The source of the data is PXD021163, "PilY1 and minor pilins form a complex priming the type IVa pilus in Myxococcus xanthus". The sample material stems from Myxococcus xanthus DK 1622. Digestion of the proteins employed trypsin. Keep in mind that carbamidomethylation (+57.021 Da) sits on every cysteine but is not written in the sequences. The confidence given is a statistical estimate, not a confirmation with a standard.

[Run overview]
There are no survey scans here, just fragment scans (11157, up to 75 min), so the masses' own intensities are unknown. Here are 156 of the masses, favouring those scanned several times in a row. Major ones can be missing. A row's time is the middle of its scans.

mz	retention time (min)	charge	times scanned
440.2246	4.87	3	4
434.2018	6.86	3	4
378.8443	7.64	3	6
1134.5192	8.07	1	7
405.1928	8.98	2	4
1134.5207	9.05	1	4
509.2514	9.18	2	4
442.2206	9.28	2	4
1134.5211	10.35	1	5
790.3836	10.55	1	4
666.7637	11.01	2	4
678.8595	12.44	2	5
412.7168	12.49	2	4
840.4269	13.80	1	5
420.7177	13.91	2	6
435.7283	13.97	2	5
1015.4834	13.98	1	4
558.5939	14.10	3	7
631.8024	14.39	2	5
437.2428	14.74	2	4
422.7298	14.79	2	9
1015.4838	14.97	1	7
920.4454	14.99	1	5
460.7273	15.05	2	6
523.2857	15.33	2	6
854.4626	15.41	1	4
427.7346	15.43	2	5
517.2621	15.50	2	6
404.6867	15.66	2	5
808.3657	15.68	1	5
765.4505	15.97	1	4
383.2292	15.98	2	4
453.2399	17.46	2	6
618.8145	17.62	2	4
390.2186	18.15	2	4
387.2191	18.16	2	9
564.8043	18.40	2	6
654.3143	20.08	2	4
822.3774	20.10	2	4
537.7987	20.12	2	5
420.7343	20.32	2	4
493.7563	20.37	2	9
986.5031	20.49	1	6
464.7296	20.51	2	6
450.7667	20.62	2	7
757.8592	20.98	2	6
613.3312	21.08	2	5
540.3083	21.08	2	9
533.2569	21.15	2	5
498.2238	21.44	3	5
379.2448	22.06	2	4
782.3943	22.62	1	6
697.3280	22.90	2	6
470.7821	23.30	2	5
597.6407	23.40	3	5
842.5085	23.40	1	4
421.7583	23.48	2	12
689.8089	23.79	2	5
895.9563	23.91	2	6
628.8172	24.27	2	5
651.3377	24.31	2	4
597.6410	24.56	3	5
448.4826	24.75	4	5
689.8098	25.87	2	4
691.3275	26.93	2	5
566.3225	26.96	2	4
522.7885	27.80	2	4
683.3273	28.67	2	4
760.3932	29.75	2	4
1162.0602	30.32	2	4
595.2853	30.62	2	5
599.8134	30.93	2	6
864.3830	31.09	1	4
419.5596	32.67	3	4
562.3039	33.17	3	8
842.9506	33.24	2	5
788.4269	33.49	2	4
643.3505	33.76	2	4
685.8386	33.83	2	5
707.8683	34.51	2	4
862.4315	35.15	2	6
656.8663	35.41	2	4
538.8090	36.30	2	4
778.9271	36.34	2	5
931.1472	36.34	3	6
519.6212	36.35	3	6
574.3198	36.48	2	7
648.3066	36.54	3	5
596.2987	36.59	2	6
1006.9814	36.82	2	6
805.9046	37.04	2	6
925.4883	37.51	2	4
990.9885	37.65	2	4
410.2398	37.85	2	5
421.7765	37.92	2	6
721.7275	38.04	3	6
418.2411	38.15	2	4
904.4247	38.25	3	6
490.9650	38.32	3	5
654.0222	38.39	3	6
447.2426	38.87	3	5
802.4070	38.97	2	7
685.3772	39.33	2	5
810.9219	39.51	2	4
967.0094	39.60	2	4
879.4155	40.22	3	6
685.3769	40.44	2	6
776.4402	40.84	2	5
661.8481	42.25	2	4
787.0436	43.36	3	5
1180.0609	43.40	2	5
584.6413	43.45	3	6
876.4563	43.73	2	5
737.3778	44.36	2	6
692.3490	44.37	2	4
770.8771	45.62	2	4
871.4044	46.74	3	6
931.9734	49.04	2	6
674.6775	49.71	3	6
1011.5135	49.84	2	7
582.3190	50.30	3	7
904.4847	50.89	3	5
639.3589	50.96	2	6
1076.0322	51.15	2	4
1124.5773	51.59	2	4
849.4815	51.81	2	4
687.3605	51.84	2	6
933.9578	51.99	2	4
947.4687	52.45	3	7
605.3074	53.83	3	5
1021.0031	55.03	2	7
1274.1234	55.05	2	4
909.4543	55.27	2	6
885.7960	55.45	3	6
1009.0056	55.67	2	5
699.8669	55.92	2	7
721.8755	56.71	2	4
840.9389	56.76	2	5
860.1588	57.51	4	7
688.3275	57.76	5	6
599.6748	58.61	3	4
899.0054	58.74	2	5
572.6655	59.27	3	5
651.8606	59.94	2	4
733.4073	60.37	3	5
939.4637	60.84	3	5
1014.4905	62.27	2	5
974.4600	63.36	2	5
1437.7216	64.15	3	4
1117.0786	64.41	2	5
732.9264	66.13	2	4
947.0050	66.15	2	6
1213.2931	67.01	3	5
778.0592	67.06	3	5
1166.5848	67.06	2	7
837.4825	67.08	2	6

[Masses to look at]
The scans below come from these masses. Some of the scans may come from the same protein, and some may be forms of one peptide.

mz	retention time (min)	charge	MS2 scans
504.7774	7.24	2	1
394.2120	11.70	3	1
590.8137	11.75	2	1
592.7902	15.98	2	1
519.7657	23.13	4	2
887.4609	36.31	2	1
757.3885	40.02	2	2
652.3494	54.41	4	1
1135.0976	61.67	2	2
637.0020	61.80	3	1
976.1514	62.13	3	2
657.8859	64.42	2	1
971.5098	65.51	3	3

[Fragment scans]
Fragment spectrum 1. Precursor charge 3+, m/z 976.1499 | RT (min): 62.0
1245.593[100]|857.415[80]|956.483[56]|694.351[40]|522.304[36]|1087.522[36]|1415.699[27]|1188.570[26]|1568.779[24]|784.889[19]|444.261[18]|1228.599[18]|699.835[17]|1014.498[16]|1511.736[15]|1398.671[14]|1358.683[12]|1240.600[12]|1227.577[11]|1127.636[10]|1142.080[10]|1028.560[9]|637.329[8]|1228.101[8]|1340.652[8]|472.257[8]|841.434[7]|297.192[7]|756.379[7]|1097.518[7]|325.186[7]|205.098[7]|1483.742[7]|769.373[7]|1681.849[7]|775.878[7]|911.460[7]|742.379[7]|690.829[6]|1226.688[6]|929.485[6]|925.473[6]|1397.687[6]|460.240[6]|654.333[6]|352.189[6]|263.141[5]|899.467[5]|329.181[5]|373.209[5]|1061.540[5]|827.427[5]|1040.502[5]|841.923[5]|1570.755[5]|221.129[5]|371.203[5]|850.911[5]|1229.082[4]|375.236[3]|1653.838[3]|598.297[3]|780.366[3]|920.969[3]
Peaks accounted for:
375.24,y3+ +SIR
522.30,y4+ +F
637.33,y5+ +D
694.35,y6+ +G
857.42,y7+ +Y
956.48,y8+ +V
1087.52,y9+ +M
1188.57,y10+ +T
1245.59,y11+ +G
1358.68,y12+ +I
1415.70,y13+ +G
1142.08,y21++
1228.10,y23++ +GD
205.10,b2+ +FG
472.26,b5+ +GPI
899.47,b9+
1014.50,b10+ +D
1240.60,b12+ +PE
1398.67,b14+ +TG
699.84,b14++
1511.74,b15+ +L
756.38,b15++
1568.78,b16+ +G
784.89,b16++
1681.85,b17+ +I
841.43,b17++
1227.58,y11-H2O+
1340.65,y12-H2O+
1397.69,y13-H2O+
690.83,b14-H2O++
775.88,b16-H2O++
911.46,b19-H2O++
444.26,a5+
263.14,VY internal
325.19,GGPI internal
329.18,TGLG internal
371.20,DVR internal
1228.60,y23++ 13C
Hits:
* FGGPIGDVRDPETGLGIGTMVYGDFSIR: confident, 99%
From: Antifreeze protein (MXAN_5582, Q1D0V2)

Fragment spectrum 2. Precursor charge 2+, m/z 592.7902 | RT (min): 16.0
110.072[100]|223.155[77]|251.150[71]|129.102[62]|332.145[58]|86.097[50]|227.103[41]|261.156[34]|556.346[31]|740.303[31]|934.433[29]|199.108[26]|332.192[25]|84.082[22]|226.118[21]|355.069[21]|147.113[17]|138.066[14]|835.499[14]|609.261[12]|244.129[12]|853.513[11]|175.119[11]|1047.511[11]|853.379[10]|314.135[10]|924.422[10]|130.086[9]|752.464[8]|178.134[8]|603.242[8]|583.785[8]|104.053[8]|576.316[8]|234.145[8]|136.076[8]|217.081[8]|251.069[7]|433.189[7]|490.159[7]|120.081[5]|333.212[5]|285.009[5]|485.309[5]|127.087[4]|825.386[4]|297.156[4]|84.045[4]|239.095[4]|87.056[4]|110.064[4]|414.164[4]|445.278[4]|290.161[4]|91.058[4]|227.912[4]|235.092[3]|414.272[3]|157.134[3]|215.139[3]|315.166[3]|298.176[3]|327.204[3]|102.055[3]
Peaks accounted for:
147.11,y1+ +K
261.16,y2+ +N
332.19,y3+ +A
445.28,y4+ +I
576.32,y5+ +M
934.43,y9+
1047.51,y10+ +L
251.15,b2+ +HL
609.26,b6+
740.30,b7+ +M
853.38,b8+ +I
924.42,b9+ +A
129.10,y1-H2O+
130.09,y1-NH3+
244.13,y2-NH3+
315.17,y3-NH3+
290.16,b3-H2O+
223.16,a2+
825.39,a8+
583.79,precursor-H2O++
84.08,immonium K-NH3
86.10,immonium L/I
87.06,immonium N
104.05,immonium M
110.07,immonium H
Hits:
* HLGADDMIANK: confident, 99%
From: HAD-superfamily subfamily IB hydrolase, TIGR01490 (MXAN_1530, Q1DC41)

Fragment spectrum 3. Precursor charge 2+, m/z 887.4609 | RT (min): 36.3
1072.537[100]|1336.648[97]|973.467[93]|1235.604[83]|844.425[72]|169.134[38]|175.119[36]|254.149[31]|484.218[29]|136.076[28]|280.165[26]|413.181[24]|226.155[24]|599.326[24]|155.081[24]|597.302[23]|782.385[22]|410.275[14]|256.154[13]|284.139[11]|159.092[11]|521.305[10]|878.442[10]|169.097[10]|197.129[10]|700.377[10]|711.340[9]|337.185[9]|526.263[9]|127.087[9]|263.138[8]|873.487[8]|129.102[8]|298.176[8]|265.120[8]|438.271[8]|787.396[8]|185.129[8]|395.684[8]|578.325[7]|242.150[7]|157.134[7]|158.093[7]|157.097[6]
Peaks accounted for:
175.12,y1+ +R
599.33,y7+
700.38,y8+ +T
844.43,y10+ +GS
973.47,y11+ +E
1072.54,y12+ +V
1235.60,y13+ +Y
1336.65,y14+ +T
185.13,b2+ +AL
242.15,b3+ +G
438.27,b5+ +PV
158.09,y1-NH3+
521.31,b6-H2O+
157.13,a2+
410.28,a5+
127.09,GP-CO internal
155.08,GP internal
169.13,PV-CO internal
197.13,PV internal
254.15,GPV internal
263.14,YV internal
265.12,TY internal
280.17,PVT-H2O internal
298.18,PVT internal
136.08,immonium Y
Hits:
* ALGPVTYVEGSTGGGGPVR: confident, 99%
From: Lipoprotein (MXAN_7366, Q1CVV0)

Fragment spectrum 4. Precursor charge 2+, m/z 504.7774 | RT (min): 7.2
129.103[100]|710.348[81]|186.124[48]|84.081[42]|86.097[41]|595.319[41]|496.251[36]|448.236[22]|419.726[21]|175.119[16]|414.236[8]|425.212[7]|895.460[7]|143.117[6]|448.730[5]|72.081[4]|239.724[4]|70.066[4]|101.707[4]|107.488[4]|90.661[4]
Peaks accounted for:
175.12,y1+ +R
425.21,y3+ +YS
496.25,y4+ +A
595.32,y5+ +V
710.35,y6+ +D
419.73,y7++ +K
895.46,y8+ +G
448.24,y8++
414.24,b4+
143.12,a2+
186.12,GK internal
72.08,immonium V
84.08,immonium K-NH3
86.10,immonium L/I
Hits:
* LGKDVAYSR: confident, 99%
From: Antifreeze protein (MXAN_5582, Q1D0V2)

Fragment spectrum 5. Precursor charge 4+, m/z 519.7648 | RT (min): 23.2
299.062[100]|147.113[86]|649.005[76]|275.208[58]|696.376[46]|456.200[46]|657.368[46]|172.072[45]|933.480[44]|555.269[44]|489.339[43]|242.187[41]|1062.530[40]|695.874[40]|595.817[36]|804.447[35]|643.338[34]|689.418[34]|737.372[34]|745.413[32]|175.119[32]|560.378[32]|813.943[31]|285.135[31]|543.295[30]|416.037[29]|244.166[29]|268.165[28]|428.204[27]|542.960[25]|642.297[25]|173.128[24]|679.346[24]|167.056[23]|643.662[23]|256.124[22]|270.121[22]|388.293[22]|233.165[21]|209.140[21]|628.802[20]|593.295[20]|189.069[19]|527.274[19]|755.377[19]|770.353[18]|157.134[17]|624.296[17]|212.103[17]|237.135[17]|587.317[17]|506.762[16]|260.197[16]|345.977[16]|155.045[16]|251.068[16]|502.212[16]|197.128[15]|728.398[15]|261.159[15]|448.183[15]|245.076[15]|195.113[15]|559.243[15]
Peaks accounted for:
147.11,y1+ +K
275.21,y2+ +K
388.29,y3+ +L
489.34,y4+ +T
560.38,y5+ +A
689.42,y6+ +E
804.45,y7+ +D
933.48,y8+ +E
1062.53,y9+ +E
595.82,y10++ +K
695.87,y12++ +SI
745.41,y13++ +V
813.94,y14++ +H
542.96,y14+++
649.01,y17+++ +GNF
189.07,b2+ +MG
456.20,GNFH internal
502.21,KEED internal
543.30,y14+++ 13C
696.38,y12++ 13C
Hits:
* MGNFHVSIKEEDEATLKK: confident, 99%
From: Antifreeze protein (MXAN_5582, Q1D0V2)

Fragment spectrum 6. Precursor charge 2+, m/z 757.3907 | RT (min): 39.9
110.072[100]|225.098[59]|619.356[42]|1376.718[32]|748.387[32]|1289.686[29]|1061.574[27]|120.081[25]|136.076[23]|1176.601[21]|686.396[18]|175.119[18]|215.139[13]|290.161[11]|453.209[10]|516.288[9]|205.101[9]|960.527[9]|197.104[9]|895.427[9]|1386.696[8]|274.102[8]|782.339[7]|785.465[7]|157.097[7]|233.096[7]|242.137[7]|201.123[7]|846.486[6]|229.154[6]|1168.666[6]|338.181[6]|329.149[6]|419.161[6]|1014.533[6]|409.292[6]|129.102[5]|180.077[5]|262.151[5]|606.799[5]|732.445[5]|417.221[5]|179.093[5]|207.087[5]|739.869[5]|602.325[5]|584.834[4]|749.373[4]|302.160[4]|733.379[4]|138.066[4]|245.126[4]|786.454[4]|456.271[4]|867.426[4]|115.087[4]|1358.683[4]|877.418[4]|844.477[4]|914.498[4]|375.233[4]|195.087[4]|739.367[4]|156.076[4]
Peaks accounted for:
175.12,y1+ +R
262.15,y2+ +S
375.23,y3+ +L
619.36,y5+ +PF
732.45,y6+ +I
846.49,y7+ +N
960.53,y8+ +N
1061.57,y9+ +T
1176.60,y10+ +D
1289.69,y11+ +L
1376.72,y12+ +S
225.10,b2+ +HS
338.18,b3+ +L
453.21,b4+ +D
782.34,b7+ +TNN
895.43,b8+ +I
245.13,y2-NH3+
602.33,y5-NH3+
207.09,b2-H2O+
877.42,b8-H2O+
197.10,a2+
748.39,precursor-H2O++
201.12,SL internal
110.07,immonium H
120.08,immonium F
Hits:
* HSLDTNNIPFLSR: confident, 99%
From: Antifreeze protein (MXAN_5582, Q1D0V2)

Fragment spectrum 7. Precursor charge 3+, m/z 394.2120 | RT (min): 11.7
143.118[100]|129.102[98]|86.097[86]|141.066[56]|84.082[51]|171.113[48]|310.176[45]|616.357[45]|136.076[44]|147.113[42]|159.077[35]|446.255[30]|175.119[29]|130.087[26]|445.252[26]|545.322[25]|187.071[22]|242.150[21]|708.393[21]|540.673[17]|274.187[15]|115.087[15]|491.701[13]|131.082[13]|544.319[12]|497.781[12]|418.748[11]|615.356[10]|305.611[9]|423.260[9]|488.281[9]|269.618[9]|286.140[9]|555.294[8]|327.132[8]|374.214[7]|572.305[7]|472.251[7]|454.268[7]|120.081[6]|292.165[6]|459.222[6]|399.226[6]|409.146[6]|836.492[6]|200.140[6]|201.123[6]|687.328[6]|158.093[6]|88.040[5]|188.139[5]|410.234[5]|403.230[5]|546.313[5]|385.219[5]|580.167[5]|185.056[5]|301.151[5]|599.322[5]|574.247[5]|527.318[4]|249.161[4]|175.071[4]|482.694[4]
Peaks accounted for:
147.11,y1+ +K
310.18,y2+ +Y
423.26,y3+ +I
708.39,y6+ +GDI
836.49,y7+ +K
418.75,y7++
454.27,y8++ +A
497.78,y9++ +S
555.29,y10++ +D
187.07,b2+ +AD
129.10,y1-H2O+
130.09,y1-NH3+
292.17,y2-H2O+
410.23,y7-NH3++
327.13,b4-H2O+
159.08,a2+
286.14,GDI internal
301.15,KGD internal
399.23,GDII internal
84.08,immonium K-NH3
86.10,immonium L/I
88.04,immonium D
136.08,immonium Y
Hits:
* ADSAKGDIIYK: confident, 99%
From: Antifreeze protein (MXAN_5582, Q1D0V2)
Likely interfering peptide: GLAVAAQR/2 at m/z 393.23, with b2+ 171.11, y1+ 175.12, b3+ 242.15, y3+ 374.21, y4+ 445.25, y5+ 544.32, y6+ 615.36

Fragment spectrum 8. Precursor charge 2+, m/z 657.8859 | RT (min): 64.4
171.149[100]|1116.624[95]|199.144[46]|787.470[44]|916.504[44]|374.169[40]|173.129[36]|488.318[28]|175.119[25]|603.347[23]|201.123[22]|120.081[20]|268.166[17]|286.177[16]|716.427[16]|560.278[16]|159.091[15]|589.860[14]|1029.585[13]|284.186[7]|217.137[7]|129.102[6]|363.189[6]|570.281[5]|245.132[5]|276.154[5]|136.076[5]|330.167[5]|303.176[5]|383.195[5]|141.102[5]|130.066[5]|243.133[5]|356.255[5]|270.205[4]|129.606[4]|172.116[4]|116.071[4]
Peaks accounted for:
175.12,y1+ +R
488.32,y4+ +SLL
603.35,y5+ +D
716.43,y6+ +L
787.47,y7+ +A
916.50,y8+ +E
1029.59,y9+ +L
1116.62,y10+ +S
199.14,b2+ +VV
286.18,b3+ +S
268.17,b3-H2O+
171.15,a2+
173.13,SL-CO internal
201.12,SL internal
243.13,LE internal
330.17,SLE internal
Hits:
* VVSLEALDSLLR: confident, 99%
From: Lipoprotein (MXAN_7366, Q1CVV0)

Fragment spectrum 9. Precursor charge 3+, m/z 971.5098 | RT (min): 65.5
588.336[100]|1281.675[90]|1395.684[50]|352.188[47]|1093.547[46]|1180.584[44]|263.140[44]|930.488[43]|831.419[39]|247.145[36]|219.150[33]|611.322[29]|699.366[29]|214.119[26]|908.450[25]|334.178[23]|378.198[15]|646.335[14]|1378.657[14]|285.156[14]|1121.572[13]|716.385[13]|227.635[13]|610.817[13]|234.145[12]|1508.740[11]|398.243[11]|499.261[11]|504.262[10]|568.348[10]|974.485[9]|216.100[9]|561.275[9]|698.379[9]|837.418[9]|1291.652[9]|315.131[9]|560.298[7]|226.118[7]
Peaks accounted for:
234.15,y2+ +SK
378.20,y4+ +GS
588.34,y6+ +PL
716.39,y7+ +Q
831.42,y8+ +D
930.49,y9+ +V
1093.55,y10+ +Y
1180.58,y11+ +S
1395.68,y13+ +NT
1508.74,y14+ +I
247.15,b2+ +FV
561.28,b5+ +AQD
837.42,b7+ +YI
908.45,b8+ +A
1121.57,b10+ +VN
1291.65,b12+ +VA
698.38,y7-H2O+
699.37,y7-NH3+
1378.66,y13-NH3+
219.15,a2+
214.12,VN internal
216.10,NT internal
226.12,QP internal
263.14,YV internal
285.16,AVN internal
315.13,AQD internal
Hits:
* FVAQDYIAVNVALINTSYVDQPLGSSK: confident, 99%
From: Outer membrane beta-barrel domain-containing protein (MXAN_2539, Q1D9B5)

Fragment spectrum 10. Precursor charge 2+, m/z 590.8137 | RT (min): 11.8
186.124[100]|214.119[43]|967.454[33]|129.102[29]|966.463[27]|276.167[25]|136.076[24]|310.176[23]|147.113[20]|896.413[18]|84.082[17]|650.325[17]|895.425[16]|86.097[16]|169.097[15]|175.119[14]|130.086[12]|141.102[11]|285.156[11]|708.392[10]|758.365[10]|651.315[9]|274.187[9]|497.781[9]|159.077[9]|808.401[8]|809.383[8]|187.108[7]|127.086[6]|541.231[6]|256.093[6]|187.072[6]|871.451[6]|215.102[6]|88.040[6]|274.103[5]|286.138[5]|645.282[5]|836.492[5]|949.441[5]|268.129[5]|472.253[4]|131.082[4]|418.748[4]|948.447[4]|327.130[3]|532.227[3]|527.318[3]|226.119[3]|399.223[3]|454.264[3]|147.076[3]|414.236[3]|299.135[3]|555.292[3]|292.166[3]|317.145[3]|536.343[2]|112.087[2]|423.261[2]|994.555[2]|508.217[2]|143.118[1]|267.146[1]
Same neutral mass as scan 7, in a different charge state and at about the same time. Recurring here: scan 7's y2+, y3+, y6+, y7+, y7++, y8++, y9++ and y10++.
Peaks accounted for:
147.11,y1+ +K
310.18,y2+ +Y
423.26,y3+ +I
536.34,y4+ +I
708.39,y6+ +GD
836.49,y7+ +K
418.75,y7++
454.26,y8++ +A
994.56,y9+ +S
497.78,y9++
555.29,y10++ +D
187.07,b2+ +AD
274.10,b3+ +S
645.28,b7+
758.37,b8+ +I
871.45,b9+ +I
129.10,y1-H2O+
130.09,y1-NH3+
292.17,y2-H2O+
256.09,b3-H2O+
327.13,b4-H2O+
159.08,a2+
286.14,GDI internal
399.22,GDII internal
414.24,KGDI internal
84.08,immonium K-NH3
86.10,immonium L/I
88.04,immonium D
136.08,immonium Y
Hits:
* ADSAKGDIIYK: confident, 99%
From: Antifreeze protein (MXAN_5582, Q1D0V2)

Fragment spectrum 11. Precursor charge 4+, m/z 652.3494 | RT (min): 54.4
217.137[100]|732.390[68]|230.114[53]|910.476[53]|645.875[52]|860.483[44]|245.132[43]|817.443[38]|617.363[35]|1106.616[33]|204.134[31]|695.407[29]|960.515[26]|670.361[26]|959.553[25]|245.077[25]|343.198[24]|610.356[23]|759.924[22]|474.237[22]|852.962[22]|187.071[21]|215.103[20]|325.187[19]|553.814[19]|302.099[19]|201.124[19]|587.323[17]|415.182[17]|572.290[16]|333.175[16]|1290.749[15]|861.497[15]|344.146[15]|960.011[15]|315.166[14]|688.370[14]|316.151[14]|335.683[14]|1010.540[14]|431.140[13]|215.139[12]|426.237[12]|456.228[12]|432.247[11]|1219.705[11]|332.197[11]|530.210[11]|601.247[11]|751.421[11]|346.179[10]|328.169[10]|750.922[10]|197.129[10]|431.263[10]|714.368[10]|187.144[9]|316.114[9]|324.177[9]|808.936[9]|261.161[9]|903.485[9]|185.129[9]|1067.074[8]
Peaks accounted for:
204.13,y2+ +GK
333.18,y3+ +E
432.25,y4+ +V
617.36,y6+ +GK
732.39,y7+ +D
860.48,y8+ +K
959.55,y9+ +V
1106.62,y10+ +F
553.81,y10++
1219.71,y11+ +L
610.36,y11++
1290.75,y12+ +A
645.88,y12++
695.41,y13++ +V
759.92,y14++ +E
817.44,y15++ +D
852.96,y16++ +A
910.48,y17++ +D
960.01,y18++ +V
1010.54,y19++ +T
1067.07,y20++ +L
245.13,b2+ +ML
346.18,b3+ +T
474.24,b4+ +Q
587.32,b5+ +L
688.37,b6+ +T
315.17,y3-H2O+
316.15,y3-NH3+
750.92,y14-H2O++
751.42,y14-NH3++
808.94,y15-NH3++
328.17,b3-H2O+
456.23,b4-H2O+
670.36,b6-H2O+
217.14,a2+
185.13,AL internal
187.07,DA internal
187.14,LT-CO internal
197.13,LT-H2O internal
201.12,TV internal
215.10,VD internal
215.14,LT internal
230.11,TQ internal
245.08,DE internal
261.16,LF internal
302.10,DAD internal
316.11,ADE internal
325.19,LTQ-H2O internal
332.20,ALF internal
343.20,LTQ internal
344.15,DEV internal
415.18,ADEV internal
431.14,DADE internal
431.26,VALF internal
960.52,y18++ 13C
Hits:
* MLTQLTVDADEVALFVKDGKVEGK: confident, 99%
From: Antifreeze protein (MXAN_5582, Q1D0V2)

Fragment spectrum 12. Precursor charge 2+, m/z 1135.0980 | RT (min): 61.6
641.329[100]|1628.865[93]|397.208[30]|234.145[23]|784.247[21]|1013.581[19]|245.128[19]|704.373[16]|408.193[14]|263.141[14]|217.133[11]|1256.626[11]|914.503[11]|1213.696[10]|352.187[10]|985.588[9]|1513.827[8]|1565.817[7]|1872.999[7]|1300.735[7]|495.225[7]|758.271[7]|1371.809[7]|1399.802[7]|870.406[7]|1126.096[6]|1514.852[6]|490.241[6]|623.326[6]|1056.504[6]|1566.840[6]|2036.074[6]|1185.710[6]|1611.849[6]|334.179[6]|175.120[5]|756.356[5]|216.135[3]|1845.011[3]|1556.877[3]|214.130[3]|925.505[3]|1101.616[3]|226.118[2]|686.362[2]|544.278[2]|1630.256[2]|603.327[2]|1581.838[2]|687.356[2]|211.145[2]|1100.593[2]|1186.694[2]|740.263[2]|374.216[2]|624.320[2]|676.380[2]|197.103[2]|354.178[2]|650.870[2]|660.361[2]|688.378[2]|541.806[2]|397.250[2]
Peaks accounted for:
234.15,y2+ +SK
397.21,y3+ +Y
544.28,y4+ +F
641.33,y5+ +P
756.36,y6+ +D
870.41,y7+ +N
1056.50,y9+ +SV
1256.63,y11+ +SL
1565.82,y14+ +PLV
214.13,b2+ +GR
490.24,b4+ +FE
603.33,b5+ +L
704.37,b6+ +T
914.50,b8+ +PL
1013.58,b9+ +V
1213.70,b11+ +SL
1300.74,b12+ +S
650.87,b12++
1399.80,b13+ +V
1513.83,b14+ +N
1628.87,b15+ +D
1873.00,b17+ +PF
2036.07,b18+ +Y
216.14,y2-H2O+
623.33,y5-H2O+
197.10,b2-NH3+
686.36,b6-H2O+
687.36,b6-NH3+
541.81,b10-H2O++
1611.85,b15-NH3+
676.38,a6+
985.59,a9+
1371.81,a13+
1126.10,precursor-H2O++
211.15,PL internal
217.13,PF-CO internal
245.13,PF internal
408.19,PFY internal
495.23,PFYS internal
Hits:
* GRFELTPLVSLSVNDPFYSK: confident, 99%
From: Outer membrane beta-barrel domain-containing protein (MXAN_2539, Q1D9B5)

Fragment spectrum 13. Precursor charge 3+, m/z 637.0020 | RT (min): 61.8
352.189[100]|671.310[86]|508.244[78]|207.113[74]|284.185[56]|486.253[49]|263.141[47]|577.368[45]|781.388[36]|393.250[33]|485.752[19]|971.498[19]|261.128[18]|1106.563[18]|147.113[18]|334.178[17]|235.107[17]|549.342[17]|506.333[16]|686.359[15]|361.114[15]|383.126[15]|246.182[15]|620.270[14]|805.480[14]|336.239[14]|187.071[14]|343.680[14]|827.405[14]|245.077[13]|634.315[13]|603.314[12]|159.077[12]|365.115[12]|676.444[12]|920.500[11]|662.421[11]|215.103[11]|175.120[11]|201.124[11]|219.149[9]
Peaks accounted for:
147.11,y1+ +K
246.18,y2+ +V
393.25,y3+ +F
506.33,y4+ +L
577.37,y5+ +A
676.44,y6+ +V
805.48,y7+ +E
920.50,y8+ +D
1106.56,y10+ +DA
261.13,b2+ +M(+15.99)L
603.31,b5+ +TQL
686.36,b6-H2O+
971.50,b9-H2O+
334.18,a3+
Hits:
* M(+15.99)LTQLTVDADEVALFVK: confident, 99%
From: Antifreeze protein (MXAN_5582, Q1D0V2)

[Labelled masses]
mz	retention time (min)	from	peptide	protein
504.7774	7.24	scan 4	LGKDVAYSR	Antifreeze protein (Q1D0V2)
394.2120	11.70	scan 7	ADSAKGDIIYK	Antifreeze protein (Q1D0V2)
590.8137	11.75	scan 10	ADSAKGDIIYK	Antifreeze protein (Q1D0V2)
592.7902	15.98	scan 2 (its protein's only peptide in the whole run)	HLGADDMIANK	HAD-superfamily subfamily IB hydrolase, TIGR01490 (Q1DC41) (rests on one peptide)
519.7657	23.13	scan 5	MGNFHVSIKEEDEATLKK	Antifreeze protein (Q1D0V2)
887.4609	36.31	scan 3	ALGPVTYVEGSTGGGGPVR	Lipoprotein (Q1CVV0)
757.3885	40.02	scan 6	HSLDTNNIPFLSR	Antifreeze protein (Q1D0V2)
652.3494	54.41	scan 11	MLTQLTVDADEVALFVKDGKVEGK	Antifreeze protein (Q1D0V2)
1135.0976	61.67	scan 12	GRFELTPLVSLSVNDPFYSK	Outer membrane beta-barrel domain-containing protein (Q1D9B5)
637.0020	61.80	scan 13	M(+15.99)LTQLTVDADEVALFVK	Antifreeze protein (Q1D0V2)
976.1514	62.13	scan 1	FGGPIGDVRDPETGLGIGTMVYGDFSIR	Antifreeze protein (Q1D0V2)
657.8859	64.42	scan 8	VVSLEALDSLLR	Lipoprotein (Q1CVV0)
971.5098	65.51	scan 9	FVAQDYIAVNVALINTSYVDQPLGSSK	Outer membrane beta-barrel domain-containing protein (Q1D9B5)

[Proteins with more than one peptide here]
- Scans 1, 4, 5, 6, 7, 10, 11 and 13: 7 peptides of Antifreeze protein (MXAN_5582, Q1D0V2). These scans cover residues 19-29, 37-60, 66-78, 106-133 and 216-242 of its 349 residues.
- Scans 3 and 8: 2 peptides of Lipoprotein (MXAN_7366, Q1CVV0). These scans cover residues 279-290 and 567-585 of its 626 residues.
- Scans 9 and 12: 2 peptides of Outer membrane beta-barrel domain-containing protein (MXAN_2539, Q1D9B5). These scans cover residues 94-113 and 222-248 of its 275 residues.